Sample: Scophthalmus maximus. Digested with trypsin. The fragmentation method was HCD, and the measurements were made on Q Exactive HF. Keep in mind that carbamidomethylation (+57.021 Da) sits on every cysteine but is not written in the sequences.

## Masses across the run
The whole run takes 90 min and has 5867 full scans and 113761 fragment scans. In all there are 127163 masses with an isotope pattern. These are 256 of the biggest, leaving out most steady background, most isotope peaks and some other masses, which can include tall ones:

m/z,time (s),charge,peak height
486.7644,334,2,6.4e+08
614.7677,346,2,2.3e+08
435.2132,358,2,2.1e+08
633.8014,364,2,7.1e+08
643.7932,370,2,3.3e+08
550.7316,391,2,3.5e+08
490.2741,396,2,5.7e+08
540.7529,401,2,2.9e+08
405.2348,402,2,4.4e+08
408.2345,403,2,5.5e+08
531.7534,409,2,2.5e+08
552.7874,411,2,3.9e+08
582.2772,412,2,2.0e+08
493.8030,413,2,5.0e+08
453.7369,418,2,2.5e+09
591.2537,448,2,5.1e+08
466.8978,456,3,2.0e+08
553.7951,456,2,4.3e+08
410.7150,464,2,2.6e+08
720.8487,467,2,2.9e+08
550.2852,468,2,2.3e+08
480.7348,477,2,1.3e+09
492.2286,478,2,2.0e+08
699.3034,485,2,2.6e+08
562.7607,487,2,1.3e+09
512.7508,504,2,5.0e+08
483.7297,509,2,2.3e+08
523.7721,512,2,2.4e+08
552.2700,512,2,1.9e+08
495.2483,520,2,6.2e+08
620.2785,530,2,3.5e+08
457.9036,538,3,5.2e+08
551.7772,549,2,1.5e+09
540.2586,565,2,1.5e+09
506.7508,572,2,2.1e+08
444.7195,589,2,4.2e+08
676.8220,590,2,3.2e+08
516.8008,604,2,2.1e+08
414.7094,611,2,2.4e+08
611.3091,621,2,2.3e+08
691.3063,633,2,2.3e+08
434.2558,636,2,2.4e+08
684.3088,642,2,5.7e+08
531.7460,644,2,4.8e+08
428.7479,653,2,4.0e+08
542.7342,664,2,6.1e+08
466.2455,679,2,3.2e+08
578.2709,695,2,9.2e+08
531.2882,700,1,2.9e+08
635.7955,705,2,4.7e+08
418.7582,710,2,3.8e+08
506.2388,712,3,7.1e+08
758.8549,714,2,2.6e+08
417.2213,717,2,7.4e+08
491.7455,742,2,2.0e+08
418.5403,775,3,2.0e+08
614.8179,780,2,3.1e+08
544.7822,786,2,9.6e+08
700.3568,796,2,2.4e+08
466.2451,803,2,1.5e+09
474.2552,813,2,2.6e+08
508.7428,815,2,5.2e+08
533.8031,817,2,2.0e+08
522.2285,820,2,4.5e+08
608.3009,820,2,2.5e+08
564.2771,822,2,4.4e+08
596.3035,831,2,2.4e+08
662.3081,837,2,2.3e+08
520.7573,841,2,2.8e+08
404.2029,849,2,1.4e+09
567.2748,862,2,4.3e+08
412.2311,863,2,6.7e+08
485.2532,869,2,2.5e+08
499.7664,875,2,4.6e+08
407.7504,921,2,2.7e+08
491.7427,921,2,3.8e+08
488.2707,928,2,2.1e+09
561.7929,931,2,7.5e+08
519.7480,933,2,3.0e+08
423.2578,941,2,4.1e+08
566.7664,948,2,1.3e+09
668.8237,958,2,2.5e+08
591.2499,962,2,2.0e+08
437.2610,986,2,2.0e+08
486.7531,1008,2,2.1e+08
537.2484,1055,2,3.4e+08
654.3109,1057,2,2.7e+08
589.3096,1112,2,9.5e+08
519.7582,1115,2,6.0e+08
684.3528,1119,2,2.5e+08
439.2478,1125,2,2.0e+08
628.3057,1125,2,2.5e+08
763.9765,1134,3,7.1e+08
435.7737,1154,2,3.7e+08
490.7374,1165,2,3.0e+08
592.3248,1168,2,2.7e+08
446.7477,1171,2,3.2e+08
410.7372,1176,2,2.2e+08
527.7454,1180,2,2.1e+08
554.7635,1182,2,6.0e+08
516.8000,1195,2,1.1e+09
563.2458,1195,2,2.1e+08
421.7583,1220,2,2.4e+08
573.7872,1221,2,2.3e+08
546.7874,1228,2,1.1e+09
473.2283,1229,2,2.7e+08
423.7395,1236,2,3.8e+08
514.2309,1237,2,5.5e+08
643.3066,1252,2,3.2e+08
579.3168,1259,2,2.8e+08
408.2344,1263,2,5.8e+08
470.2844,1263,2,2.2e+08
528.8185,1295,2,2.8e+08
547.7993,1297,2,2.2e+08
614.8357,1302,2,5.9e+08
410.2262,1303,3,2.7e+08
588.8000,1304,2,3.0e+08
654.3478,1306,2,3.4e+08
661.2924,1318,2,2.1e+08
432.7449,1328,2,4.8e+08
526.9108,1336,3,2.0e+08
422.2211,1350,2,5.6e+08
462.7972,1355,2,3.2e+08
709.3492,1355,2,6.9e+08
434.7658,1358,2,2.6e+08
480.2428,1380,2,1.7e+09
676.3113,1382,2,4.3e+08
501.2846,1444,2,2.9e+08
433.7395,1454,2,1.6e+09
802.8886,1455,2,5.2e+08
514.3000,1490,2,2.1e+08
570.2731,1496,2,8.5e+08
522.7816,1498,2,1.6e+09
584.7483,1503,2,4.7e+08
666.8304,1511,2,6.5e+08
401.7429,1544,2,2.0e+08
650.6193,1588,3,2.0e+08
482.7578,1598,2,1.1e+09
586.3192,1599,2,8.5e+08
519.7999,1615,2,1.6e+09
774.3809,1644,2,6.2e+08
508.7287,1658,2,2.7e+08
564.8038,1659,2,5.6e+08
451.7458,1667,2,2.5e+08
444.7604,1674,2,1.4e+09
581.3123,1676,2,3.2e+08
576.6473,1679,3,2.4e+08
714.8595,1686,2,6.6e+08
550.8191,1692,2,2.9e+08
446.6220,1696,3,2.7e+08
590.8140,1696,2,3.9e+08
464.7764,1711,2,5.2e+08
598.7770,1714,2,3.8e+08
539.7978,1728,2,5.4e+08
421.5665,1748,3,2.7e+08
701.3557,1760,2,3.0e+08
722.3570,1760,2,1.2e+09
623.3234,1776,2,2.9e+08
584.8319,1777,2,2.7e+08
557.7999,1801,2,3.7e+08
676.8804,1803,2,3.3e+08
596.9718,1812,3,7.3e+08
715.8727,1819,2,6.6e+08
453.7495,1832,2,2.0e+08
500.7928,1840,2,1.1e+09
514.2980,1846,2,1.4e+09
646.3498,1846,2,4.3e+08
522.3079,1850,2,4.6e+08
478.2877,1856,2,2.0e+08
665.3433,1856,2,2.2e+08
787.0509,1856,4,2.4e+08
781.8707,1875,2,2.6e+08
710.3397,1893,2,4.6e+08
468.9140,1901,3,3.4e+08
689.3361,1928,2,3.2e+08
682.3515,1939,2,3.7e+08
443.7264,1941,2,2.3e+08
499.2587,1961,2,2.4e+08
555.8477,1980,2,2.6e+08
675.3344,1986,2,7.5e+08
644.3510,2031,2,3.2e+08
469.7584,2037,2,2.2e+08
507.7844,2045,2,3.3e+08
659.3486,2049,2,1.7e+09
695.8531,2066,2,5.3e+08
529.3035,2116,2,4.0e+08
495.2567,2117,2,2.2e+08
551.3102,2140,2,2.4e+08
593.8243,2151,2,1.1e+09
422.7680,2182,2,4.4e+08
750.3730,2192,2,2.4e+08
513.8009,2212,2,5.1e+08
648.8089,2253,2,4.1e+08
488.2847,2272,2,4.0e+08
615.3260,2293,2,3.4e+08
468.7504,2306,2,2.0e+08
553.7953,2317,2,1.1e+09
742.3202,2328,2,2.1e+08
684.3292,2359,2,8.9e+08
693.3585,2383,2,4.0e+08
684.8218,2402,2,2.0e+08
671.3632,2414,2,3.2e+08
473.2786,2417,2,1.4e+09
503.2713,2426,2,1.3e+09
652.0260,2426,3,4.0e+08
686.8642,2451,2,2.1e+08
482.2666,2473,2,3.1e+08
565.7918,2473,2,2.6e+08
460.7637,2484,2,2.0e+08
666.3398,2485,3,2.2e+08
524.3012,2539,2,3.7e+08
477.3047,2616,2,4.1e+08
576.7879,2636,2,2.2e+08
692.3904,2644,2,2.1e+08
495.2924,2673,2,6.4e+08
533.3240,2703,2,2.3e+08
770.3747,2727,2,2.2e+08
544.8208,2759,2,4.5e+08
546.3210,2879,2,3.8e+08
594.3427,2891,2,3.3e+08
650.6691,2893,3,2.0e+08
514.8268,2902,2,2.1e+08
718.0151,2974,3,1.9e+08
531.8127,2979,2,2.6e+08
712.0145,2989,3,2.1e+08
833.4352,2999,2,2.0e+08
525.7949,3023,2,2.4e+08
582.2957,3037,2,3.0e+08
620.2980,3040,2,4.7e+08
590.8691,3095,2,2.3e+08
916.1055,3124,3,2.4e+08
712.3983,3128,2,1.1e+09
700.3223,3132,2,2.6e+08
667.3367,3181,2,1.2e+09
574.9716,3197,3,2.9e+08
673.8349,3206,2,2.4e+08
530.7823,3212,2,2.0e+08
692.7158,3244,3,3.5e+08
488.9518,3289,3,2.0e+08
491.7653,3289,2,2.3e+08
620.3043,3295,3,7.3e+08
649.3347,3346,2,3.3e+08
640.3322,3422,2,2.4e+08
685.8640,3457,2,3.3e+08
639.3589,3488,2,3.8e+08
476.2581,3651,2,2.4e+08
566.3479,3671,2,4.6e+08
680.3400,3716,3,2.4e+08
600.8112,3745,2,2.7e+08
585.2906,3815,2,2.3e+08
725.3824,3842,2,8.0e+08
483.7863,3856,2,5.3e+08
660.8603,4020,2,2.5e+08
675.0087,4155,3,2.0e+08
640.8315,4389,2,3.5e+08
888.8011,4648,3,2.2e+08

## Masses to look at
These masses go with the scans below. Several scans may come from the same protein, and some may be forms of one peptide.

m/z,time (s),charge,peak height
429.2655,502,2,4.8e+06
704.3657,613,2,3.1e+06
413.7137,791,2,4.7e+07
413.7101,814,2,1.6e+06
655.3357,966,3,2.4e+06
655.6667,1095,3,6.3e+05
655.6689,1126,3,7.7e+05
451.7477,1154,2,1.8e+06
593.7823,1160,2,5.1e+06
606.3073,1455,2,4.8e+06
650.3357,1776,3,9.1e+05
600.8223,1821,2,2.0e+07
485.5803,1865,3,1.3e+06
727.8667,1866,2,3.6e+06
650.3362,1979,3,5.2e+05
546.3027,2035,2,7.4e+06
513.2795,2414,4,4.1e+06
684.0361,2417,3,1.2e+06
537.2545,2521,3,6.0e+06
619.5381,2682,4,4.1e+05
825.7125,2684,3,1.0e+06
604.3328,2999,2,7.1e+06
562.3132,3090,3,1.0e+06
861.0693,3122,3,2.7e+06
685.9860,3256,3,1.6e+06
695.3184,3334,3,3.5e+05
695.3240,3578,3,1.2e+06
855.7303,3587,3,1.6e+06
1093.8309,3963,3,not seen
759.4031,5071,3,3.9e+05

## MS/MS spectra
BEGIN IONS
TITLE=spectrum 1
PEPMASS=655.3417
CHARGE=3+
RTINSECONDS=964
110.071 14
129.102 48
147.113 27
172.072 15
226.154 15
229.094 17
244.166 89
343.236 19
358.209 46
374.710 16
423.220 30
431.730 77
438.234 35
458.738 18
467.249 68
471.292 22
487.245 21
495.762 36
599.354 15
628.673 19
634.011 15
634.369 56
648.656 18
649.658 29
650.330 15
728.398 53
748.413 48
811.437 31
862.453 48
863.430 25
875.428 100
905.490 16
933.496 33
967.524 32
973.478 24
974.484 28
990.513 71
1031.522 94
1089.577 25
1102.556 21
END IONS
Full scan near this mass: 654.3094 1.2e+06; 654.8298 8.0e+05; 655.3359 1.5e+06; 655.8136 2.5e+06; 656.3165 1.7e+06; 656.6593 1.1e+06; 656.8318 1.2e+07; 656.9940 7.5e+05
Suggested sequence: RPPSPVNNAGVM(+15.99)EQLNPK
Match confidence: 0.99
Other candidates: -
Protein: a variant or close relative of Ig-like domain-containing protein (A0A8D3B4N4)
Labelled peaks: {"y1": 147.113, "y2": 244.166, "y3": 358.209, "y4": 471.292, "y5": 599.354, "y6": 728.398, "y7": 875.428, "y9": 1031.522, "y10": 1102.556, "b6": 634.369, "b7": 748.413, "b7(2+)": 374.710, "b8": 862.453, "b8(2+)": 431.730, "b9": 933.496, "b9(2+)": 467.249, "b10": 990.513, "b10(2+)": 495.762, "b11": 1089.577, "y1-18": 129.102, "y2-18": 226.154, "y7-64": 811.437, "y9-64": 967.524, "b8-17(2+)": 423.220, "b9-17(2+)": 458.738, "b10-17": 973.478, "b10-17(2+)": 487.245, "prec-64(3+)": 634.011, "prec-17(3+)": 649.658, "internal NN": 229.094, "b10-17 isotope": 974.484}

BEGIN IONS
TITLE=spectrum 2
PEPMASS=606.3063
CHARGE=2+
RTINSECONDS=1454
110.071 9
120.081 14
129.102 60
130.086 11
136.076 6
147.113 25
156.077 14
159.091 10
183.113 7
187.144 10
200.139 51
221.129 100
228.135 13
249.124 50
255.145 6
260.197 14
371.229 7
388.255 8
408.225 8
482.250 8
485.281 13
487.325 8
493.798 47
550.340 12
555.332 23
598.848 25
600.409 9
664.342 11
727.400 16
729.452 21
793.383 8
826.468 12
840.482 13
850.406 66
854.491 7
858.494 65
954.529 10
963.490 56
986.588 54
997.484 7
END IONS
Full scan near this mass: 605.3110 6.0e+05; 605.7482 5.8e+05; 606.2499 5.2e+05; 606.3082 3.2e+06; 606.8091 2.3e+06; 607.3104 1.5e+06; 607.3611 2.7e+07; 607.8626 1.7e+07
Suggested sequence: TFLGEQQNFK
Match confidence: 0.99
Other candidates: -
Protein: Ig-like domain-containing protein (A0A8D3B4N4)
Labelled peaks: {"y1": 147.113, "y3": 408.225, "y5": 664.342, "y6": 793.383, "y7": 850.406, "y8": 963.490, "y8(2+)": 482.250, "b2": 249.124, "y1-18": 129.102, "y1-17": 130.086, "a2": 221.129, "immonium F": 120.081}

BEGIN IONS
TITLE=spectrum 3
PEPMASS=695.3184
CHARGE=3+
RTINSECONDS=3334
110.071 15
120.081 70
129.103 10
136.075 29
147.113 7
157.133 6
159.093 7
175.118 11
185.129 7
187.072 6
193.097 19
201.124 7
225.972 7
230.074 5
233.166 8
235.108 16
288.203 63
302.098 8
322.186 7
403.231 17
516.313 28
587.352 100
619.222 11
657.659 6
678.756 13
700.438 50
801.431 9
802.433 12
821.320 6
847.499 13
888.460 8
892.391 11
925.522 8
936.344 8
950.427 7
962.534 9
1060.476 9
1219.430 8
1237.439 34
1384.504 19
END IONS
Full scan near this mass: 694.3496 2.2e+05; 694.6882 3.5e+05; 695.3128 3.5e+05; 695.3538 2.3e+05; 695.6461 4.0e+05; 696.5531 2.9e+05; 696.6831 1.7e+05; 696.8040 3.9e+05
Suggested sequence: GYDQHGYDGEDFLALDLR
Match confidence: 0.99
Other candidates: -
Protein: a variant or close relative of Ig-like domain-containing protein (A0A8D3B4N4)
Labelled peaks: {"y1": 175.118, "y2": 288.203, "y3": 403.231, "y4": 516.313, "y5": 587.352, "y6": 700.438, "y7": 847.499, "y8": 962.534, "b7": 821.320, "b8": 936.344, "b11": 1237.439, "b11(2+)": 619.222, "b12": 1384.504, "b11-18": 1219.430, "a2": 193.097, "internal LA-28": 157.133, "internal LA": 185.129, "internal GE": 187.072, "internal DGE": 302.098, "immonium H": 110.071, "immonium F": 120.081, "immonium Y": 136.075}

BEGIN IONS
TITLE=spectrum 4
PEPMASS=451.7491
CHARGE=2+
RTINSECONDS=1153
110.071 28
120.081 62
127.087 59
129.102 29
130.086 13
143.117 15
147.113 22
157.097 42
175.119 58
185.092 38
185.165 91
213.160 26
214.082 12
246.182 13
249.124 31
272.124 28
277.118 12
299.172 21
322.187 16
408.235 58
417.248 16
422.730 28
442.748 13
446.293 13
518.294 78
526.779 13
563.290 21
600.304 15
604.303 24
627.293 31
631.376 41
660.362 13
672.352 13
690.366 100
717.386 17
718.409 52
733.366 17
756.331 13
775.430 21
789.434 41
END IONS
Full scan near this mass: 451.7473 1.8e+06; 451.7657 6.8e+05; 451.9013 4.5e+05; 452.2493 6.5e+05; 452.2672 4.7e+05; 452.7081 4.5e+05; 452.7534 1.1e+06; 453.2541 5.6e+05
Suggested sequence: SPTVTLER
Match confidence: 0.80
Other candidates: -
Protein: Pachytene checkpoint protein 2 homolog (TRIP13, A0A8D3BDT9), if the peptide is right
Labelled peaks: {"y1": 175.119, "y3": 417.248, "y4": 518.294, "y6": 718.409, "y7(2+)": 408.235, "b2": 185.092, "a2": 157.097, "prec-18(2+)": 442.748}

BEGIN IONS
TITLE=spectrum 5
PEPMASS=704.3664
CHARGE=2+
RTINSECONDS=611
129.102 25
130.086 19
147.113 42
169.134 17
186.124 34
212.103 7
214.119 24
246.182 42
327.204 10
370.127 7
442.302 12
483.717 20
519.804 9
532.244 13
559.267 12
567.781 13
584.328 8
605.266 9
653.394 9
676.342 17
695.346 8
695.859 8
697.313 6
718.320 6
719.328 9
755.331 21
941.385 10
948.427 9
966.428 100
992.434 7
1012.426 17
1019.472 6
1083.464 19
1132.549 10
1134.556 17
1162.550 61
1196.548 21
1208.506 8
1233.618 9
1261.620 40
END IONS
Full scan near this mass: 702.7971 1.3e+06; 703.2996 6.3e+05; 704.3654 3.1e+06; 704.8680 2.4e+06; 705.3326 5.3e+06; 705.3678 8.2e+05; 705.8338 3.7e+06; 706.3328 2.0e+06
Suggested sequence: (-17.03)-QEETQRPNPVVK
Match confidence: 0.99
Other candidates: -
Protein: EH-domain containing 3 (ehd3, A0A8D3A7U0)
Labelled peaks: {"y1": 147.113, "y2": 246.182, "y4": 442.302, "y6": 653.394, "y6(2+)": 327.204, "y9(2+)": 519.804, "y10(2+)": 584.328, "b3": 370.127, "b6": 755.331, "b8": 966.428, "b8(2+)": 483.717, "b9(2+)": 532.244, "b10": 1162.550, "b11": 1261.620, "y1-18": 129.102, "y1-17": 130.086, "a10": 1134.556, "a11": 1233.618, "prec-17(2+)": 695.859, "internal PN": 212.103}

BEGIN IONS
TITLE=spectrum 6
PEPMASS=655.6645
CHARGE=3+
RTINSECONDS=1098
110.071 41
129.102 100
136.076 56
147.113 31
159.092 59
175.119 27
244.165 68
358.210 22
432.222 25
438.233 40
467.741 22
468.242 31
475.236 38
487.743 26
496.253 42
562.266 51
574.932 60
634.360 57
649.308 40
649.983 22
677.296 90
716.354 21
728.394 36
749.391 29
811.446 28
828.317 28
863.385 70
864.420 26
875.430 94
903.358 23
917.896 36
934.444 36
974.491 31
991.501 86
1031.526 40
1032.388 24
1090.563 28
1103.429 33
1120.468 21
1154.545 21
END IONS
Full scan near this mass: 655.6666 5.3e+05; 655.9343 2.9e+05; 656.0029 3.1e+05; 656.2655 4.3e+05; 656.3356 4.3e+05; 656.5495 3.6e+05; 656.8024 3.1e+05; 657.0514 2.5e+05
Against scan 1, the neutral mass is about 0.97 Da heavier. Shared peaks include scan 1's b6, y1, y2, y3, y6, y7 and y9. Shifted by that mass, divided by the ion's charge: that scan's b7 to 749.391, b8(2+) to 432.222, b9(2+) to 467.741, b10 to 991.501, b10(2+) to 496.253.
Suggested sequence: RPPSPVN(+0.98)NAGVM(+15.99)EQLNPK
Match confidence: 0.95
Other candidates: -
Protein: a variant or close relative of Ig-like domain-containing protein (A0A8D3B4N4)
Labelled peaks: {"y1": 147.113, "y2": 244.165, "y3": 358.210, "y6": 728.394, "y7": 875.430, "y8": 974.491, "y8(2+)": 487.743, "y9": 1031.526, "b6": 634.360, "b7": 749.391, "b8(2+)": 432.222, "b9(2+)": 467.741, "b10": 991.501, "b10(2+)": 496.253, "b11": 1090.563, "y1-18": 129.102, "prec-17(3+)": 649.983}

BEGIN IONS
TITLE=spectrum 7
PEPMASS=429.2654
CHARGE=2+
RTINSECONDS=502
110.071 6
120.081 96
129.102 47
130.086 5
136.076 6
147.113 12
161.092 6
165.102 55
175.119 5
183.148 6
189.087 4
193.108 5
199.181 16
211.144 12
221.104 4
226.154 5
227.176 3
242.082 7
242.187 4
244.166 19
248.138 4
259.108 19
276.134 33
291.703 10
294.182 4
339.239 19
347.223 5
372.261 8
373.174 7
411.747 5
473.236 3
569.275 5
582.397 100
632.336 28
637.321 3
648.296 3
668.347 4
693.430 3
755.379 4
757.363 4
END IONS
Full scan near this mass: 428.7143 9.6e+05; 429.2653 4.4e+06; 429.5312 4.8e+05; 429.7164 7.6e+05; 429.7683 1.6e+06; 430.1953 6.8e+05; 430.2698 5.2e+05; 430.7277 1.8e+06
Suggested sequence: FQPLKPK
Match confidence: 0.98
Other candidates: -
Protein: EH-domain containing 3 (ehd3, A0A8D3A7U0)
Labelled peaks: {"y1": 147.113, "y2": 244.166, "y3": 372.261, "y5": 582.397, "y5(2+)": 291.703, "b2": 276.134, "y1-18": 129.102, "y1-17": 130.086, "y2-18": 226.154, "y6-17": 693.430, "b2-17": 259.108, "a2": 248.138, "internal PL-28": 183.148, "internal PL": 211.144, "internal LK": 242.187, "internal PLK": 339.239, "immonium F": 120.081}

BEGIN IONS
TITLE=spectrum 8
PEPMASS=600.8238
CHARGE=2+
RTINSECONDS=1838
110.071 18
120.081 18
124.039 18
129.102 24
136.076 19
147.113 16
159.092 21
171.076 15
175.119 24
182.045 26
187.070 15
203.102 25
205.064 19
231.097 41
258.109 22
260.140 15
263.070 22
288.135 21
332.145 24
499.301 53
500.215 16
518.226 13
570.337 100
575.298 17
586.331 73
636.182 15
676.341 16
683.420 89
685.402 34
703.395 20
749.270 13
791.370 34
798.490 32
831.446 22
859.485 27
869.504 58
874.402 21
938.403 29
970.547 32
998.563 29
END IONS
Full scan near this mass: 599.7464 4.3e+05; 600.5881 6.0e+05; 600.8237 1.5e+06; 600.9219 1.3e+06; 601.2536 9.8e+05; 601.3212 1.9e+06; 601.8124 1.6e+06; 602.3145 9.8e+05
Suggested sequence: TETWIAPVQR
Match confidence: 0.99
Other candidates: -
Protein: Ig-like domain-containing protein (A0A8D3B4N4)
Labelled peaks: {"y1": 175.119, "y4": 499.301, "y5": 570.337, "y6": 683.420, "y7": 869.504, "y8": 970.547, "b2": 231.097, "b3": 332.145, "b4": 518.226, "b4-18": 500.215, "a2": 203.102, "internal TW-28": 260.140, "internal TW": 288.135, "immonium W": 159.092}
Probable second peptide in the scan: DM(+15.99)EEDIIM(+15.99)DTSGHFK (3+, m/z 600.59): y1 147.113, b2 263.070, y5 575.298, b5 636.182, y6 676.341, b6 749.270, y7 791.370, y8 938.403

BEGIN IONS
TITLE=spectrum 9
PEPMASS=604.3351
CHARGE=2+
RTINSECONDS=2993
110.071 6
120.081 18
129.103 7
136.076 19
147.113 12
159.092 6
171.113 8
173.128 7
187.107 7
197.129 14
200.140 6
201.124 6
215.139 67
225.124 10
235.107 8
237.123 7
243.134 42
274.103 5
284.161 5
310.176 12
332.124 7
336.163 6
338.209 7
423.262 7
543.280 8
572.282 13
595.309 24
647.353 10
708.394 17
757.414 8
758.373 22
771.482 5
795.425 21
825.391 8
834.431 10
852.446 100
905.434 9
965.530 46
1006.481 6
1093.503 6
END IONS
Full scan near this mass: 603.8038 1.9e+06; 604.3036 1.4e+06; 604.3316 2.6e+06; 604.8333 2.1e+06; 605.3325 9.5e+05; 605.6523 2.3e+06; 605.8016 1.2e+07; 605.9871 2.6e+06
Suggested sequence: ELIGSLGDIYK
Match confidence: 0.99
Other candidates: -
Protein: EH-domain containing 3 (ehd3, A0A8D3A7U0)
Labelled peaks: {"y1": 147.113, "y2": 310.176, "y3": 423.262, "y5": 595.309, "y6": 708.394, "y7": 795.425, "y8": 852.446, "y9": 965.530, "b2": 243.134, "y1-18": 129.103, "y8-18": 834.431, "b2-18": 225.124, "b3-18": 338.209, "a2": 215.139, "internal IG": 171.113, "immonium Y": 136.076}
Probable second peptide in the scan: LSTFWYYAR (2+, m/z 603.80): b2 201.124, y4 572.282, y6 905.434, y7 1006.481, y8 1093.503

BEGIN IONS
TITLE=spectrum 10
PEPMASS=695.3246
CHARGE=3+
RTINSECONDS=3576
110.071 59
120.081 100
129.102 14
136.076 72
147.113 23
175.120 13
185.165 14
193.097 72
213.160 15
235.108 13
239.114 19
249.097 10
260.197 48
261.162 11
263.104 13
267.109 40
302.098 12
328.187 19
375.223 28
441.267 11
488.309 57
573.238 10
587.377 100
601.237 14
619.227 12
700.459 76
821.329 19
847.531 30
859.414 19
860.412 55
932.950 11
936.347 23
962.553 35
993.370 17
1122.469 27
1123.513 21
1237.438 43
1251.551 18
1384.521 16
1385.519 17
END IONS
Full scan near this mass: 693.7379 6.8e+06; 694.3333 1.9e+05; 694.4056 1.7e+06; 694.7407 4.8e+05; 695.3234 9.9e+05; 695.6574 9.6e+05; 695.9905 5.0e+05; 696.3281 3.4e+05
Suggested sequence: GYDQHGYDGEDFLVLDLK
Match confidence: 0.99
Other candidates: -
Protein: a variant or close relative of Ig-like domain-containing protein (A0A8D3B4N4)
Labelled peaks: {"y1": 147.113, "y2": 260.197, "y3": 375.223, "y4": 488.309, "y5": 587.377, "y6": 700.459, "y7": 847.531, "y8": 962.553, "b5": 601.237, "b7": 821.329, "b8": 936.347, "b9": 993.370, "b11": 1237.438, "b11(2+)": 619.227, "b12": 1384.521, "y1-18": 129.102, "a2": 193.097, "a5": 573.238, "internal LV-28": 185.165, "internal LV": 213.160, "internal DF-28": 235.108, "internal FL": 261.162, "internal DF": 263.104, "internal DGE": 302.098, "internal VLD": 328.187, "immonium H": 110.071, "immonium F": 120.081, "immonium Y": 136.076, "b12 isotope": 1385.519}

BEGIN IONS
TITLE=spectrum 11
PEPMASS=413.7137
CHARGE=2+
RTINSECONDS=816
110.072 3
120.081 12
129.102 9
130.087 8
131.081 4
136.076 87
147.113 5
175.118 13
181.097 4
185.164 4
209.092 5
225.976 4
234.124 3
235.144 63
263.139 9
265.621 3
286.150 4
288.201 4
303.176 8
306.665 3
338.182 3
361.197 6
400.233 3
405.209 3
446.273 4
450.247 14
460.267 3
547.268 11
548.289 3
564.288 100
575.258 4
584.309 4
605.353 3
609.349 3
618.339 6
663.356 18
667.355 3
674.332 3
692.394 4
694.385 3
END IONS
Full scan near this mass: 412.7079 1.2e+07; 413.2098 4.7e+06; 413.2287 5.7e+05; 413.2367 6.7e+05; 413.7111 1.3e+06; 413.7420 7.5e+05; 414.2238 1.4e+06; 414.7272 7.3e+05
Suggested sequence: YVNFGAR
Match confidence: 0.99
Other candidates: -
Protein: Ig-like domain-containing protein (A0A8D3B4N4)
Labelled peaks: {"y1": 175.118, "y3": 303.176, "y4": 450.247, "y5": 564.288, "y6": 663.356, "b2": 263.139, "y3-17": 286.150, "y5-17": 547.268, "a2": 235.144, "immonium F": 120.081, "immonium Y": 136.076}

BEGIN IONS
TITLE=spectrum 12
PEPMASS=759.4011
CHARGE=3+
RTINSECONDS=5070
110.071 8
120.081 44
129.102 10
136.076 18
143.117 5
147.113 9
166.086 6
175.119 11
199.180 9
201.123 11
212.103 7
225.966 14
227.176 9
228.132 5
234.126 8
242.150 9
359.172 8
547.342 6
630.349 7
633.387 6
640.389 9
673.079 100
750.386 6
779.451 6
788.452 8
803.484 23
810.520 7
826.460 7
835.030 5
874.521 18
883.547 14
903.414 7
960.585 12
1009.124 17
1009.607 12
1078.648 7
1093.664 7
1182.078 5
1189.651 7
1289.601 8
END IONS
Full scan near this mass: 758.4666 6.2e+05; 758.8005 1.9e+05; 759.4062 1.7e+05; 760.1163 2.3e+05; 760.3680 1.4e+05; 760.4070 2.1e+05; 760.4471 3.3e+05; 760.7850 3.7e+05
Suggested sequence: LLEAVDDM(+15.99)LASDIAGLM(+15.99)VLVR
Match confidence: 0.90
Other candidates: -
Protein: EH-domain containing 3 (ehd3, A0A8D3A7U0)
Labelled peaks: {"y1": 175.119, "y7": 803.484, "y8": 874.521, "y11": 1189.651, "b2": 227.176, "b8": 903.414, "b12": 1289.601, "y8-64": 810.520, "a2": 199.180}

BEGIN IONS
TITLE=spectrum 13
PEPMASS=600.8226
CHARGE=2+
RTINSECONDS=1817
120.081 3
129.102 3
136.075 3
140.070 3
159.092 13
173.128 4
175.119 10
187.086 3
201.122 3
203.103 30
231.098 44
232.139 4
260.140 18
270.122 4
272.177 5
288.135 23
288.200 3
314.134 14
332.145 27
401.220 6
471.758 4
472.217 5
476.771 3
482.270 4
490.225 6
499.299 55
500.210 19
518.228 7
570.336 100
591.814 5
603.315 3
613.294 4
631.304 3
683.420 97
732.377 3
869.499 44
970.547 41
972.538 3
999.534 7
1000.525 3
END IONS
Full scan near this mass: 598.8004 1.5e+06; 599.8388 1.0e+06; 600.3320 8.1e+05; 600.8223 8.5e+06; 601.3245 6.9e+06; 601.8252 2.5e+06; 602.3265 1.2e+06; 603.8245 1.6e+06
Same precursor as scan 8 and at about the same time. Shared peaks include scan 8's b3, b4, y1, y4, y5, y6, y7 and y8.
Suggested sequence: TETWIAPVQR
Match confidence: 0.99
Other candidates: -
Protein: Ig-like domain-containing protein (A0A8D3B4N4)
Labelled peaks: {"y1": 175.119, "y4": 499.299, "y5": 570.336, "y6": 683.420, "y7": 869.499, "y8": 970.547, "b2": 231.098, "b3": 332.145, "b4": 518.228, "b5": 631.304, "y4-17": 482.270, "y8-18(2+)": 476.771, "b3-18": 314.134, "b4-18": 500.210, "b5-18": 613.294, "a2": 203.103, "a5": 603.315, "prec-18(2+)": 591.814, "internal TW-28": 260.140, "internal TW-18": 270.122, "internal TW": 288.135, "internal TWI": 401.220, "immonium W": 159.092}

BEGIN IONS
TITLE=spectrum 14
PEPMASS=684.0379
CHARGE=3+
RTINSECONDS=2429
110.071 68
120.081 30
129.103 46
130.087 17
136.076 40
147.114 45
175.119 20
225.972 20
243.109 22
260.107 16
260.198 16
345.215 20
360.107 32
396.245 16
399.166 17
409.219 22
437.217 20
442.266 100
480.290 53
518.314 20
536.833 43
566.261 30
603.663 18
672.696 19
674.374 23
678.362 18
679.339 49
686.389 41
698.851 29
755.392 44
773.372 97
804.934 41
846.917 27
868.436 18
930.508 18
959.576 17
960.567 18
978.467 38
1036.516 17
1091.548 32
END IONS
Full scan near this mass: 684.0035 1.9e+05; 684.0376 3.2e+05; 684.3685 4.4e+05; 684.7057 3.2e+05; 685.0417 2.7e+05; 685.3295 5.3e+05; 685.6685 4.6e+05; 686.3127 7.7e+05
Suggested sequence: LEGHELPSDLPAHLVPPTK
Match confidence: 0.99
Other candidates: -
Protein: EH-domain containing 3 (ehd3, A0A8D3A7U0)
Labelled peaks: {"y1": 147.114, "y3": 345.215, "y4": 442.266, "y7(2+)": 396.245, "y9": 959.576, "y9(2+)": 480.290, "y10(2+)": 536.833, "y13(2+)": 686.389, "b4": 437.217, "b5": 566.261, "b6": 679.339, "b9": 978.467, "b10": 1091.548, "b13(2+)": 698.851, "b14(2+)": 755.392, "b15(2+)": 804.934, "y1-18": 129.103, "y1-17": 130.087, "a4": 409.219, "prec-17(3+)": 678.362, "internal PAHLV": 518.314, "immonium H": 110.071}

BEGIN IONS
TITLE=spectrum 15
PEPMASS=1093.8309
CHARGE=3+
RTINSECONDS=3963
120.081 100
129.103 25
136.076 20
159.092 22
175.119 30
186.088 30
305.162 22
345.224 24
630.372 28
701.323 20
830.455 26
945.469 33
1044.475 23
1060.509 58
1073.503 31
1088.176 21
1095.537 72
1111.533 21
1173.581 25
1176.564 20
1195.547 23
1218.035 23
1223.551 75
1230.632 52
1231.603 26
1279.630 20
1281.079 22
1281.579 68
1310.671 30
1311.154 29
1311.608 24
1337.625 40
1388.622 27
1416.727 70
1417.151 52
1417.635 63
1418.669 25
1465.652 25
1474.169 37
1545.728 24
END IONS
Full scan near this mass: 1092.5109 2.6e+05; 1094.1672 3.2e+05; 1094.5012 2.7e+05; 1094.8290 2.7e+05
Suggested sequence: GGAFDGTLDGPFGHGYGEGAGEGIDDAEWVVAR
Match confidence: 0.90
Other candidates: -
Protein: EH-domain containing 3 (ehd3, A0A8D3A7U0)
Labelled peaks: {"y1": 175.119, "y3": 345.224, "y5": 630.372, "y7": 830.455, "y8": 945.469, "y9": 1060.509, "y10": 1173.581, "y11": 1230.632, "y20(2+)": 1044.475, "y24(2+)": 1223.551, "y25(2+)": 1281.079, "y26(2+)": 1337.625, "y29(2+)": 1474.169, "b3": 186.088, "y29-17(2+)": 1465.652, "b8-18": 701.323, "immonium F": 120.081, "immonium Y": 136.076, "immonium W": 159.092}

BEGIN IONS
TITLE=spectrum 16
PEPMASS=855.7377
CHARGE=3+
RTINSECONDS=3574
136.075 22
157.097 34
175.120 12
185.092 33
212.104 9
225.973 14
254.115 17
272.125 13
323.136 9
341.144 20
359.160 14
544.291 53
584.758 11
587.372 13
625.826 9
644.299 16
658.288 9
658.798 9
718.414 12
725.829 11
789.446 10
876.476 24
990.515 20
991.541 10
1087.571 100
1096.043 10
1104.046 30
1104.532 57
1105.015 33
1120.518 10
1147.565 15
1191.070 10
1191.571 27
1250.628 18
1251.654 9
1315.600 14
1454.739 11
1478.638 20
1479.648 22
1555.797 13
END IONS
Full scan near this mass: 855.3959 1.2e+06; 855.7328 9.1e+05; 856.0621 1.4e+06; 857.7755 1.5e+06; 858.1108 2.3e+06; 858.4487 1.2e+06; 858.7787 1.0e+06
Suggested sequence: SPSSPVSCHATGFYPNSAMLLWR
Match confidence: 0.99
Other candidates: -
Protein: Ig-like domain-containing protein (A0A8D3B4N4)
Labelled peaks: {"y1": 175.120, "y4": 587.372, "y5": 718.414, "y6": 789.446, "y7": 876.476, "y8": 990.515, "y9": 1087.571, "y9(2+)": 544.291, "y10": 1250.628, "y10(2+)": 625.826, "y12": 1454.739, "y13": 1555.797, "y19(2+)": 1104.046, "y20(2+)": 1147.565, "y21(2+)": 1191.070, "b2": 185.092, "b3": 272.125, "b4": 359.160, "b12(2+)": 584.758, "b13": 1315.600, "b13(2+)": 658.288, "b14": 1478.638, "b3-18": 254.115, "b4-18": 341.144, "a2": 157.097, "internal PN": 212.104, "immonium Y": 136.075, "y21(2+) isotope": 1191.571, "b14 isotope": 1479.648}

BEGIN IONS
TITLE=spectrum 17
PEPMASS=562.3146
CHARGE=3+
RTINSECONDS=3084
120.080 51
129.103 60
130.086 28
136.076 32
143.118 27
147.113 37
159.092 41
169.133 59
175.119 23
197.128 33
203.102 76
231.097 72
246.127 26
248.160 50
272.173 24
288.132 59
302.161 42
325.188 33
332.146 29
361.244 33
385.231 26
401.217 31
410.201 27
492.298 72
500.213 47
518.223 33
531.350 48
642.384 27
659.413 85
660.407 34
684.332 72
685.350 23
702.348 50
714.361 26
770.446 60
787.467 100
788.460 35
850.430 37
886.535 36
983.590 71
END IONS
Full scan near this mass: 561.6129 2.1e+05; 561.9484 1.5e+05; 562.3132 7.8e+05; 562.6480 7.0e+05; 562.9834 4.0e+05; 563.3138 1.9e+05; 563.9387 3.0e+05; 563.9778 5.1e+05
Suggested sequence: TETWIAPVQQAVITK
Match confidence: 0.99
Other candidates: -
Protein: a variant or close relative of Ig-like domain-containing protein (A0A8D3B4N4)
Labelled peaks: {"y1": 147.113, "y2": 248.160, "y3": 361.244, "y5": 531.350, "y6": 659.413, "y7": 787.467, "y8": 886.535, "y9": 983.590, "y9(2+)": 492.298, "b2": 231.097, "b3": 332.146, "b4": 518.223, "b6": 702.348, "y1-18": 129.103, "y1-17": 130.086, "y6-17": 642.384, "y7-17": 770.446, "y7-18(2+)": 385.231, "b4-18": 500.213, "b6-18": 684.332, "a2": 203.102, "internal PV-28": 169.133, "internal PV": 197.128, "internal TW": 288.132, "internal PVQ": 325.188, "internal TWI": 401.217, "immonium W": 159.092}

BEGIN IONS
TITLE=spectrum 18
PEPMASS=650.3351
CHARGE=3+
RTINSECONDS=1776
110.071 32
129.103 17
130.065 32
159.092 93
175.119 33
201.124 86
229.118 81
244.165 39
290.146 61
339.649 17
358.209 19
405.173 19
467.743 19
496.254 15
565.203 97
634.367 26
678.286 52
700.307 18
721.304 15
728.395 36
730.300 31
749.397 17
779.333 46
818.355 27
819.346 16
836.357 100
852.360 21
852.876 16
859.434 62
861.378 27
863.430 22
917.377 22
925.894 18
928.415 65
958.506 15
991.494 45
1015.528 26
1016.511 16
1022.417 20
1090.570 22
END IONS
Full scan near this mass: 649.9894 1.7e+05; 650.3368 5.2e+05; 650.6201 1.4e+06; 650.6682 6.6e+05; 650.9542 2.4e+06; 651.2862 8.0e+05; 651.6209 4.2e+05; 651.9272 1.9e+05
Relative to scan 6, the neutral mass is about 15.99 Da lighter. The peaks in common include that scan's b7, b9(2+), b10, b10(2+), b11, y2, y3 and y6. Shifted by that mass: that scan's y7 to 859.434, y8 to 958.506, y9 to 1015.528.
Suggested sequence: RPPSPVN(+0.98)NAGVMEQLNPK
Match confidence: 0.95
Other candidates: -
Protein: a variant or close relative of Ig-like domain-containing protein (A0A8D3B4N4)
Labelled peaks: {"y2": 244.165, "y3": 358.209, "y6": 728.395, "y7": 859.434, "y8": 958.506, "y9": 1015.528, "b6": 634.367, "b7": 749.397, "b8": 863.430, "b9(2+)": 467.743, "b10": 991.494, "b10(2+)": 496.254, "b11": 1090.570, "y1-18": 129.103}

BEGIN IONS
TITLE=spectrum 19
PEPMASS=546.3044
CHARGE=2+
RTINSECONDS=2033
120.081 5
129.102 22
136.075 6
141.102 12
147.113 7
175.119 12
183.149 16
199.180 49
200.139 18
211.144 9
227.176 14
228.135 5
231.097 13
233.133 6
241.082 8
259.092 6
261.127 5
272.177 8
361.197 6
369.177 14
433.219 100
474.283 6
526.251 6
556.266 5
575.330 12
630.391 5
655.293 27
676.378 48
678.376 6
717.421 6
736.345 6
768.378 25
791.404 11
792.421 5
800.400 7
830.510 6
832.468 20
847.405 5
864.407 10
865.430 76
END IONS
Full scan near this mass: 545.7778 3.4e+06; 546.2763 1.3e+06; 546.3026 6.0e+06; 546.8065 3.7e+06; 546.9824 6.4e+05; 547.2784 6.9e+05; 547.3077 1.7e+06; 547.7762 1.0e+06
Suggested sequence: LLPLEESYK
Match confidence: 0.99
Other candidates: -
Protein: EH-domain containing 3 (ehd3, A0A8D3A7U0)
Labelled peaks: {"y1": 147.113, "y4": 526.251, "y5": 655.293, "y6": 768.378, "y7": 865.430, "y7(2+)": 433.219, "b2": 227.176, "y1-18": 129.102, "a2": 199.180, "internal LP-28": 183.149, "internal LP": 211.144, "internal EE-28": 231.097, "internal EE-18": 241.082, "internal EE": 259.092, "immonium Y": 136.075}

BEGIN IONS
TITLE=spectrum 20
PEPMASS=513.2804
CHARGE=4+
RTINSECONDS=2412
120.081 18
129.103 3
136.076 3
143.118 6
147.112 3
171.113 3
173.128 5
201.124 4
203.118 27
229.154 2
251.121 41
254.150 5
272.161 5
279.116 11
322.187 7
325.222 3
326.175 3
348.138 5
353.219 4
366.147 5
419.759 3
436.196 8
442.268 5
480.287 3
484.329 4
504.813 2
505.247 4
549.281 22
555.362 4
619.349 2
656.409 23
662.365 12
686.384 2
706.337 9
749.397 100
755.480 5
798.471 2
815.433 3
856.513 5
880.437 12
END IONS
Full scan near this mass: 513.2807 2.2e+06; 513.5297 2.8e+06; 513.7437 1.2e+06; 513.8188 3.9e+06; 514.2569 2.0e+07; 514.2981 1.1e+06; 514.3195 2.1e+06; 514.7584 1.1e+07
The same neutral mass as scan 14, in a different charge state and at about the same time. Shared peaks include that scan's y1, y4, y9(2+) and y13(2+).
Suggested sequence: LEGHELPSDLPAHLVPPTK
Match confidence: 0.60
Other candidates: -
Protein: EH-domain containing 3 (ehd3, A0A8D3A7U0), if the peptide is right
Labelled peaks: {"y1": 147.112, "y4": 442.268, "y9(2+)": 480.287, "y13(2+)": 686.384, "y1-18": 129.103, "a3": 272.161}
Probable second peptide in the scan: FMSILCTR (2+, m/z 514.26): b2 279.116, b3 366.147, y3 436.196, y4 549.281, y5 662.365, y6 749.397, y7 880.437

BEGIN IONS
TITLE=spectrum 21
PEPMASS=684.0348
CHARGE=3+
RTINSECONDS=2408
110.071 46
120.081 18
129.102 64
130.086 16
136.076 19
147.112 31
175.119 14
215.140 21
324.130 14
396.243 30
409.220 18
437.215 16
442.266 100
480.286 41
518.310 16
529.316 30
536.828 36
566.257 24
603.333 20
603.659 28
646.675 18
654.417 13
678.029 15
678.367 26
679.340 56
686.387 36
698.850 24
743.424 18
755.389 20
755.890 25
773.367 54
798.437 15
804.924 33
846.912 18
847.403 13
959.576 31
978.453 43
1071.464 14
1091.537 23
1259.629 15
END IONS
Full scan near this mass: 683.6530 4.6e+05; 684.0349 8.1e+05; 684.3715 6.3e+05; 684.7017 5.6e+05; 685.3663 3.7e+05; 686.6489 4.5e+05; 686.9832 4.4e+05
Same precursor as scan 14 and at about the same time. Shared peaks include scan 14's b15(2+), y1, y4, y7(2+), y9, y9(2+), y10(2+) and y13(2+).
Suggested sequence: LEGHELPSDLPAHLVPPTK
Match confidence: 0.99
Other candidates: -
Protein: EH-domain containing 3 (ehd3, A0A8D3A7U0)
Labelled peaks: {"y1": 147.112, "y4": 442.266, "y6": 654.417, "y7(2+)": 396.243, "y9": 959.576, "y9(2+)": 480.286, "y10(2+)": 536.828, "y13(2+)": 686.387, "y17(3+)": 603.333, "b4": 437.215, "b5": 566.257, "b6": 679.340, "b9": 978.453, "b10": 1091.537, "b12": 1259.629, "b13(2+)": 698.850, "b14(2+)": 755.389, "b15(2+)": 804.924, "y1-18": 129.102, "y1-17": 130.086, "y15-18(2+)": 798.437, "a2": 215.140, "a4": 409.220, "prec-18(3+)": 678.029, "prec-17(3+)": 678.367, "internal EGH": 324.130, "internal PAHLV": 518.310, "immonium H": 110.071, "b14(2+) isotope": 755.890}

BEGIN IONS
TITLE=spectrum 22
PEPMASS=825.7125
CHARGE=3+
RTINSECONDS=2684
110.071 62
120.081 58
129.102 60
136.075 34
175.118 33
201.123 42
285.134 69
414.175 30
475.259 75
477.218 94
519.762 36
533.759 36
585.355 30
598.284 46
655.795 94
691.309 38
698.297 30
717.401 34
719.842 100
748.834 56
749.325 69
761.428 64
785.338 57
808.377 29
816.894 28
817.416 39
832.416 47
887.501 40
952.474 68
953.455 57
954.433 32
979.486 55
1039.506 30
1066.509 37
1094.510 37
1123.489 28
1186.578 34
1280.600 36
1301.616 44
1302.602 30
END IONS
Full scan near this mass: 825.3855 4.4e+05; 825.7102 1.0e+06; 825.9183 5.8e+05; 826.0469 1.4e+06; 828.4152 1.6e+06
Suggested sequence: FHEFHSPALEDADFDNKPM(+15.99)VL
Match confidence: 0.95
Other candidates: -
Protein: EH-domain containing 3 (ehd3, A0A8D3A7U0)
Labelled peaks: {"y4": 475.259, "y6": 717.401, "y7": 832.416, "y8": 979.486, "y9": 1094.510, "y11": 1280.600, "b2": 285.134, "b3": 414.175, "b5": 698.297, "b6": 785.338, "b8(2+)": 477.218, "b9": 1066.509, "b9(2+)": 533.759, "b10(2+)": 598.284, "b11(2+)": 655.795, "b12(2+)": 691.309, "b13(2+)": 748.834, "immonium H": 110.071, "immonium F": 120.081}

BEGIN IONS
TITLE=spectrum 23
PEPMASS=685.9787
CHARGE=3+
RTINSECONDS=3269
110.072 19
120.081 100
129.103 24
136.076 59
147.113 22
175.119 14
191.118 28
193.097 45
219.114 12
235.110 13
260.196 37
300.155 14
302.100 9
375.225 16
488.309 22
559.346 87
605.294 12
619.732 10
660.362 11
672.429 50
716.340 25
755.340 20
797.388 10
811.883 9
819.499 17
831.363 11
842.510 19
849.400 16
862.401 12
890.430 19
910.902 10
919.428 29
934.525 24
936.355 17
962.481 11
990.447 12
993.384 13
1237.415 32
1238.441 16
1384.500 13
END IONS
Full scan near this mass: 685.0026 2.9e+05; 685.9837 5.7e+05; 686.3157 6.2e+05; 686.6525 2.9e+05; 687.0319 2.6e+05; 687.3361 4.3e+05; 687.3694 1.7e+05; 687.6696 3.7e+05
Suggested sequence: GYDQHGYDGEDFLALDLK
Match confidence: 0.99
Other candidates: -
Protein: Ig-like domain-containing protein (A0A8D3B4N4)
Labelled peaks: {"y1": 147.113, "y2": 260.196, "y3": 375.225, "y4": 488.309, "y5": 559.346, "y6": 672.429, "y7": 819.499, "y8": 934.525, "b8": 936.355, "b9": 993.384, "b12": 1384.500, "y1-18": 129.103, "a2": 193.097, "internal ALD": 300.155, "internal DGE": 302.100, "immonium H": 110.072, "immonium F": 120.081, "immonium Y": 136.076}

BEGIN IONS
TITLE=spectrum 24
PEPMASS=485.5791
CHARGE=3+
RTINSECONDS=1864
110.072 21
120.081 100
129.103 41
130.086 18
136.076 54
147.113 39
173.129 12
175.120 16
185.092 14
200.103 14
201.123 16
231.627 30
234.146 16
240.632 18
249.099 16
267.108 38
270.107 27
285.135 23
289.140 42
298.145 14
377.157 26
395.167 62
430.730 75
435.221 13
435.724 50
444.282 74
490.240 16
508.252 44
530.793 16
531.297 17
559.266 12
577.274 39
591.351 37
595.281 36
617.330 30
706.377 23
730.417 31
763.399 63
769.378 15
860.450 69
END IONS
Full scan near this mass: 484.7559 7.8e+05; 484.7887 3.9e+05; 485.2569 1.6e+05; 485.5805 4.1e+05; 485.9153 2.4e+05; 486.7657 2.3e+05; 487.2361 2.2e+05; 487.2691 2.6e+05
Suggested sequence: EHQISPGDFPSLK
Match confidence: 0.99
Other candidates: -
Protein: EH-domain containing 3 (ehd3, A0A8D3A7U0)
Labelled peaks: {"y1": 147.113, "y4": 444.282, "y5": 591.351, "y6": 706.377, "y7": 763.399, "y8": 860.450, "y8(2+)": 430.730, "y10(2+)": 530.793, "b2": 267.108, "b3": 395.167, "b4": 508.252, "b5": 595.281, "b5(2+)": 298.145, "y1-18": 129.103, "y1-17": 130.086, "b2-18": 249.099, "b3-18": 377.157, "b4-18": 490.240, "b5-18": 577.274, "b5-18(2+)": 289.140, "internal IS-28": 173.129, "internal SP": 185.092, "internal IS": 201.123, "internal PGD": 270.107, "immonium H": 110.072, "immonium F": 120.081, "y10(2+) isotope": 531.297}

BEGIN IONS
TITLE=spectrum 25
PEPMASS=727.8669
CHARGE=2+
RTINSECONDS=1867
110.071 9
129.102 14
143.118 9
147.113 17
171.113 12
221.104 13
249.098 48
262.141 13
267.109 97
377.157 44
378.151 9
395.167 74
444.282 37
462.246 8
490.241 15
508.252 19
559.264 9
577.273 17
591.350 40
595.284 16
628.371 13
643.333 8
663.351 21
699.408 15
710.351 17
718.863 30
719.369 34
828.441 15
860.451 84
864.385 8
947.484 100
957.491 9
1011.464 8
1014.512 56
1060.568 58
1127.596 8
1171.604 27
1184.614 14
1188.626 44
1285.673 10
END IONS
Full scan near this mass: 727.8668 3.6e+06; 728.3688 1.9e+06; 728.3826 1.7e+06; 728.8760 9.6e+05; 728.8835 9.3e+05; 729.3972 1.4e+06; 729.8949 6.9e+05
The same neutral mass as scan 24, at another charge and at about the same time. Recurring here: scan 24's b2, b3, b4, b5, y1, y4, y5 and y8.
Suggested sequence: EHQISPGDFPSLK
Match confidence: 0.99
Other candidates: -
Protein: EH-domain containing 3 (ehd3, A0A8D3A7U0)
Labelled peaks: {"y1": 147.113, "y4": 444.282, "y5": 591.350, "y8": 860.451, "y9": 947.484, "y10": 1060.568, "y11": 1188.626, "y12(2+)": 663.351, "b2": 267.109, "b3": 395.167, "b4": 508.252, "b5": 595.284, "b8": 864.385, "y1-18": 129.102, "y11-17": 1171.604, "b2-18": 249.098, "b3-18": 377.157, "b4-18": 490.241, "b5-18": 577.273, "prec-18(2+)": 718.863, "immonium H": 110.071, "prec-18(2+) isotope": 719.369}
Probable second peptide in the scan: VATGLGEEAGPLVDK (2+, m/z 728.39): b2 171.113, y2 262.141, y6 628.371, y7 699.408, y8 828.441, y9 957.491, y10 1014.512, y11 1127.596, y12 1184.614, y13 1285.673

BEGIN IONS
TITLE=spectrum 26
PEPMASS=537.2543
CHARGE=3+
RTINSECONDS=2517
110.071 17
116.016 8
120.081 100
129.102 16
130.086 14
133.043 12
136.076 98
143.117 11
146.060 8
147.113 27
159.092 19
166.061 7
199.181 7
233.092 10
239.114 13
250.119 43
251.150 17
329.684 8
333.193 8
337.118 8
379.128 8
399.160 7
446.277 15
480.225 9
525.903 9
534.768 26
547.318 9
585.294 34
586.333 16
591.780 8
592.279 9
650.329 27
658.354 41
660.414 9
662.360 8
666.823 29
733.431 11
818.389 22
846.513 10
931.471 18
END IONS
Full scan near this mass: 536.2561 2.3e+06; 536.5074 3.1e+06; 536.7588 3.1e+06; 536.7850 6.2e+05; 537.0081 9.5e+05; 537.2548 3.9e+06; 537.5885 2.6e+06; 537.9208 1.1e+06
Suggested sequence: NYYTHLCPDWLK
Match confidence: 0.99
Other candidates: -
Protein: a variant or close relative of Ig-like domain-containing protein (A0A8D3B4N4)
Labelled peaks: {"y1": 147.113, "y3": 446.277, "y5": 658.354, "y5(2+)": 329.684, "y6": 818.389, "y7": 931.471, "y8(2+)": 534.768, "y9(2+)": 585.294, "y10(2+)": 666.823, "y1-18": 129.102, "y1-17": 130.086, "a2": 250.119, "internal TH": 239.114, "internal HL": 251.150, "immonium H": 110.071, "immonium C(cam)": 133.043, "immonium Y": 136.076, "immonium W": 159.092}

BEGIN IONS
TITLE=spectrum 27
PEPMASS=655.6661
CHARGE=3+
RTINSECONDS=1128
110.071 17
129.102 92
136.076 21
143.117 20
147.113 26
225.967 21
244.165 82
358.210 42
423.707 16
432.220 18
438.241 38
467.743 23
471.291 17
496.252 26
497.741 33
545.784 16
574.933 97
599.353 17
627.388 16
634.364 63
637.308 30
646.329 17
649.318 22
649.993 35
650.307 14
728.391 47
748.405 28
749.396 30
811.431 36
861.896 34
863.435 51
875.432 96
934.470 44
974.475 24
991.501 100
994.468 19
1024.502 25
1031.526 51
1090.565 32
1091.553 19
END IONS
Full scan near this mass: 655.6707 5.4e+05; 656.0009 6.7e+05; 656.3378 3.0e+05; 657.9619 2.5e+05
Same precursor as scan 6. Shared peaks include that scan's b10(2+), b11, y1, y2, y3, y6, y7 and y9.
Suggested sequence: RPPSPVN(+0.98)NAGVM(+15.99)EQLNPK
Match confidence: 0.50
Other candidates: RPPSPVNN(+0.98)AGVM(+15.99)EQLNPK, probability 0.50
Positional isomers that this scan does not fully resolve.
Protein: a variant or close relative of Ig-like domain-containing protein (A0A8D3B4N4)
Labelled peaks (best match): {"y1": 147.113, "y2": 244.165, "y3": 358.210, "y4": 471.291, "y5": 599.353, "y6": 728.391, "y7": 875.432, "y9": 1031.526, "b4": 438.241, "b6": 634.364, "b7": 749.396, "b8": 863.435, "b8(2+)": 432.220, "b9": 934.470, "b9(2+)": 467.743, "b10": 991.501, "b10(2+)": 496.252, "b11": 1090.565, "b11(2+)": 545.784, "y1-18": 129.102, "y7-64": 811.431, "b8-17(2+)": 423.707, "b10-17": 974.475, "prec-17(3+)": 649.993}

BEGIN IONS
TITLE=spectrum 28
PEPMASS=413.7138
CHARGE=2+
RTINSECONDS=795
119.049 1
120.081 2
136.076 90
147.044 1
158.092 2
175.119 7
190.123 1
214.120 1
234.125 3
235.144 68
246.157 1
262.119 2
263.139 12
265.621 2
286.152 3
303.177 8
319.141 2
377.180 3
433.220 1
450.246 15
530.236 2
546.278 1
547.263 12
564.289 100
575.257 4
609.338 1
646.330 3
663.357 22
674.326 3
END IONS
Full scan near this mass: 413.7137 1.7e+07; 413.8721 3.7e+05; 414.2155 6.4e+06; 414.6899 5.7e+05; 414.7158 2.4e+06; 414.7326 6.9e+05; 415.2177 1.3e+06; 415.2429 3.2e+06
Same precursor as scan 11 and at about the same time. Recurring here: that scan's b2, y1, y3, y4, y5 and y6.
Suggested sequence: YVNFGAR
Match confidence: 0.99
Other candidates: -
Protein: Ig-like domain-containing protein (A0A8D3B4N4)
Labelled peaks: {"y1": 175.119, "y2": 246.157, "y3": 303.177, "y4": 450.246, "y5": 564.289, "y6": 663.357, "b2": 263.139, "b3": 377.180, "y1-17": 158.092, "y3-17": 286.152, "y4-17": 433.220, "y5-17": 547.263, "y6-17": 646.330, "a2": 235.144, "internal VN": 214.120, "internal NF-28": 234.125, "internal NF": 262.119, "internal NFG": 319.141, "immonium F": 120.081, "immonium Y": 136.076}

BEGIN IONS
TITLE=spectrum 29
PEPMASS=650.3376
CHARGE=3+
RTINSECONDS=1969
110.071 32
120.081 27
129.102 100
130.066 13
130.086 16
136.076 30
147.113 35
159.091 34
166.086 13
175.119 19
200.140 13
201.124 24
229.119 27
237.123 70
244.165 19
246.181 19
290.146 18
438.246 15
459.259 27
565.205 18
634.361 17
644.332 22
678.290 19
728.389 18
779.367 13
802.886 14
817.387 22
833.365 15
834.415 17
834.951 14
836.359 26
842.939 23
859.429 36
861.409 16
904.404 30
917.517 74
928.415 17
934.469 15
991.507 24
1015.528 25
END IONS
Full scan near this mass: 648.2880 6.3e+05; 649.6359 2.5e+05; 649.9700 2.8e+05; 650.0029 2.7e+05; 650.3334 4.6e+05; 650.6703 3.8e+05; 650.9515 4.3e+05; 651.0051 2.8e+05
Same precursor as scan 18, but 3 min later. A modification may sit on another residue here, which would move the fragments between the two sites. Recurring here: that scan's b6, b10, y2, y6, y7 and y9.
Suggested sequence: RPPSPVNN(+0.98)AGVMEQLNPK
Match confidence: 0.55
Other candidates: RPPSPVN(+0.98)NAGVMEQLNPK, probability 0.30
Positional isomers that this scan does not fully resolve.
Protein: a variant or close relative of Ig-like domain-containing protein (A0A8D3B4N4)
Labelled peaks (best match): {"y1": 147.113, "y2": 244.165, "y6": 728.389, "y7": 859.429, "y9": 1015.528, "b4": 438.246, "b6": 634.361, "b9": 934.469, "b10": 991.507, "y1-18": 129.102, "y1-17": 130.086, "prec-18(3+)": 644.332}

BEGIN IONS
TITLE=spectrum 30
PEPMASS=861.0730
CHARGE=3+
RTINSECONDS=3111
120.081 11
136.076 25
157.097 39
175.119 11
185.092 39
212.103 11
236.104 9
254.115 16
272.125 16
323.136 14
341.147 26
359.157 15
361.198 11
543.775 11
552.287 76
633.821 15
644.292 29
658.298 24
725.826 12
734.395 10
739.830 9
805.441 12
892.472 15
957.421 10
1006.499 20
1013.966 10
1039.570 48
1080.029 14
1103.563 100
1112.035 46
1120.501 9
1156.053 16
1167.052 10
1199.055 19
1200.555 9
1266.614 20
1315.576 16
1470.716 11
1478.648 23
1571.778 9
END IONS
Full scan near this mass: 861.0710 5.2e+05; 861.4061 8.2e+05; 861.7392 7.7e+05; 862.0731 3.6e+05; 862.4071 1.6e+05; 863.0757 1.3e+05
Relative to scan 16, the neutral mass is about 16.01 Da heavier. The peaks in common include that scan's b2, b3, b4, b13, b13(2+), b14 and y1. Shifted by that mass, divided by the ion's charge: that scan's y6 to 805.441, y7 to 892.472, y8 to 1006.499, y9 to 1103.563, y9(2+) to 552.287.
Suggested sequence: SPSSPVSCHATGFYPNSAM(+15.99)LLWR
Match confidence: 0.99
Other candidates: -
Protein: Ig-like domain-containing protein (A0A8D3B4N4)
Labelled peaks: {"y1": 175.119, "y2": 361.198, "y5": 734.395, "y6": 805.441, "y7": 892.472, "y8": 1006.499, "y9": 1103.563, "y9(2+)": 552.287, "y10": 1266.614, "y10(2+)": 633.821, "y12": 1470.716, "y13": 1571.778, "y17(2+)": 1013.966, "y19(2+)": 1112.035, "y21(2+)": 1199.055, "b2": 185.092, "b3": 272.125, "b4": 359.157, "b13": 1315.576, "b13(2+)": 658.298, "b14": 1478.648, "b14(2+)": 739.830, "y9-64": 1039.570, "y9-17(2+)": 543.775, "y19-64(2+)": 1080.029, "b3-18": 254.115, "b4-18": 341.147, "a2": 157.097, "internal PN": 212.103, "immonium F": 120.081, "immonium Y": 136.076}

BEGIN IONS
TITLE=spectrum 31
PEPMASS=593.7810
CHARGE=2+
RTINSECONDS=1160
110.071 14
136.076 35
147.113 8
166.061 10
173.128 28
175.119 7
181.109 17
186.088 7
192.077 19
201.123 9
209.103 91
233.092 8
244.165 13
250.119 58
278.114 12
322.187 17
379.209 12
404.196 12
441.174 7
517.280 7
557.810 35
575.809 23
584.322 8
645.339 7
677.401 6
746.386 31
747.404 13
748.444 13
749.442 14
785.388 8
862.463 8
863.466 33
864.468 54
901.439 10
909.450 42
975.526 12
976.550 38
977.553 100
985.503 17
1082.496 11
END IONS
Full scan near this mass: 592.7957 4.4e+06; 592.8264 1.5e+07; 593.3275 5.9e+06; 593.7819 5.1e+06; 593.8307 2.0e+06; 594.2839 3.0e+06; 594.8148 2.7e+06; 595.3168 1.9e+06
Suggested sequence: NYYTQLCPK
Match confidence: 0.99
Other candidates: -
Protein: Ig-like domain-containing protein (A0A8D3B4N4)
Labelled peaks: {"y1": 147.113, "y2": 244.165, "y3": 404.196, "y4": 517.280, "y5": 645.339, "y6": 746.386, "y7": 909.450, "b2": 278.114, "b3": 441.174, "a2": 250.119, "immonium Y": 136.076}

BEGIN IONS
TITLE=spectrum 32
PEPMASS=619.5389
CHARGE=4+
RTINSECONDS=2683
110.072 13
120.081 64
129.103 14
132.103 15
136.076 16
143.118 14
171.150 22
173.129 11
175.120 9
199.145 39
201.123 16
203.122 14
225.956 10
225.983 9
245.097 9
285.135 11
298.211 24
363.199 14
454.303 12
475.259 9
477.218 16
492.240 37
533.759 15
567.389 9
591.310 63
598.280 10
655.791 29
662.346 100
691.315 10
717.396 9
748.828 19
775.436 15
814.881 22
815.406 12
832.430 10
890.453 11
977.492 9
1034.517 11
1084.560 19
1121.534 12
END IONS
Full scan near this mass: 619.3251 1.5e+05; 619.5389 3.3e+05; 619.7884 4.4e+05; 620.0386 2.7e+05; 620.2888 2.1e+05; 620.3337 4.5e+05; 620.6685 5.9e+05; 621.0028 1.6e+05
The same neutral mass as scan 22, in a different charge state and at about the same time. The peaks in common include that scan's b9(2+), b10(2+), b11(2+), b12(2+), b13(2+), y4, y6 and y7.
Suggested sequence: FHEFHSPALEDADFDNKPM(+15.99)VL
Match confidence: 0.95
Other candidates: -
Protein: EH-domain containing 3 (ehd3, A0A8D3A7U0)
Labelled peaks: {"y1": 132.103, "y4": 475.259, "y6": 717.396, "y7": 832.430, "b2": 285.135, "b8(2+)": 477.218, "b9(2+)": 533.759, "b10(2+)": 598.280, "b11(2+)": 655.791, "b12(2+)": 691.315, "b13(2+)": 748.828, "y7-17": 815.406, "immonium H": 110.072, "immonium F": 120.081}

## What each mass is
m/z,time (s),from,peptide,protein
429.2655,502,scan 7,FQPLKPK,ehd3
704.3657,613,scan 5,(-17.03)-QEETQRPNPVVK,ehd3
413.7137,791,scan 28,YVNFGAR,Ig-like domain-containing protein (A0A8D3B4N4)
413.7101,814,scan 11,YVNFGAR,Ig-like domain-containing protein (A0A8D3B4N4)
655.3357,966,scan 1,RPPSPVNNAGVM(+15.99)EQLNPK,a variant or close relative of Ig-like domain-containing protein (A0A8D3B4N4)
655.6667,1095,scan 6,RPPSPVN(+0.98)NAGVM(+15.99)EQLNPK,a variant or close relative of Ig-like domain-containing protein (A0A8D3B4N4)
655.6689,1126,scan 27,RPPSPVN(+0.98)NAGVM(+15.99)EQLNPK (site uncertain),a variant or close relative of Ig-like domain-containing protein (A0A8D3B4N4)
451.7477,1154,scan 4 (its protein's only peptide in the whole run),SPTVTLER (uncertain),"TRIP13, if the peptide is right (rests on one peptide)"
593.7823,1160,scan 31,NYYTQLCPK,Ig-like domain-containing protein (A0A8D3B4N4)
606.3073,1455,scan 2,TFLGEQQNFK,Ig-like domain-containing protein (A0A8D3B4N4)
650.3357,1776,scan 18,RPPSPVN(+0.98)NAGVMEQLNPK,a variant or close relative of Ig-like domain-containing protein (A0A8D3B4N4)
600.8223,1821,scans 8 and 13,TETWIAPVQR,Ig-like domain-containing protein (A0A8D3B4N4)
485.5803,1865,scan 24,EHQISPGDFPSLK,ehd3
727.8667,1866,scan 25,EHQISPGDFPSLK,ehd3
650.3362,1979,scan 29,RPPSPVNN(+0.98)AGVMEQLNPK (site uncertain),a variant or close relative of Ig-like domain-containing protein (A0A8D3B4N4)
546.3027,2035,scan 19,LLPLEESYK,ehd3
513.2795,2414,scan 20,LEGHELPSDLPAHLVPPTK (uncertain),"ehd3, if the peptide is right"
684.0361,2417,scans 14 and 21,LEGHELPSDLPAHLVPPTK,ehd3
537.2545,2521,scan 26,NYYTHLCPDWLK,a variant or close relative of Ig-like domain-containing protein (A0A8D3B4N4)
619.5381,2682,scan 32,FHEFHSPALEDADFDNKPM(+15.99)VL,ehd3
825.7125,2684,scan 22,FHEFHSPALEDADFDNKPM(+15.99)VL,ehd3
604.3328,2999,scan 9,ELIGSLGDIYK,ehd3
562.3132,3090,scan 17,TETWIAPVQQAVITK,a variant or close relative of Ig-like domain-containing protein (A0A8D3B4N4)
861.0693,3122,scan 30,SPSSPVSCHATGFYPNSAM(+15.99)LLWR,Ig-like domain-containing protein (A0A8D3B4N4)
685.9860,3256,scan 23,GYDQHGYDGEDFLALDLK,Ig-like domain-containing protein (A0A8D3B4N4)
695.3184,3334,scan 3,GYDQHGYDGEDFLALDLR,a variant or close relative of Ig-like domain-containing protein (A0A8D3B4N4)
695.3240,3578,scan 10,GYDQHGYDGEDFLVLDLK,a variant or close relative of Ig-like domain-containing protein (A0A8D3B4N4)
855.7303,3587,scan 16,SPSSPVSCHATGFYPNSAMLLWR,Ig-like domain-containing protein (A0A8D3B4N4)
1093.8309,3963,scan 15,GGAFDGTLDGPFGHGYGEGAGEGIDDAEWVVAR,ehd3
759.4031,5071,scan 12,LLEAVDDM(+15.99)LASDIAGLM(+15.99)VLVR,ehd3

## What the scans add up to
- Scans 1, 2, 3, 6, 8, 10, 11, 13, 16, 17, 18, 23, 26, 27, 28, 29, 30 and 31: 11 peptides of Ig-like domain-containing protein (A0A8D3B4N4) or of its close relatives.
- Scans 5, 7, 9, 12, 14, 15, 19, 21, 22, 24, 25 and 32: 9 peptides of EH-domain containing 3 (ehd3, A0A8D3A7U0). These scans cover residues 38-67, 335-345, 350-362, 376-448 and 517-535 of its 540 residues. Scan 20 may belong here too.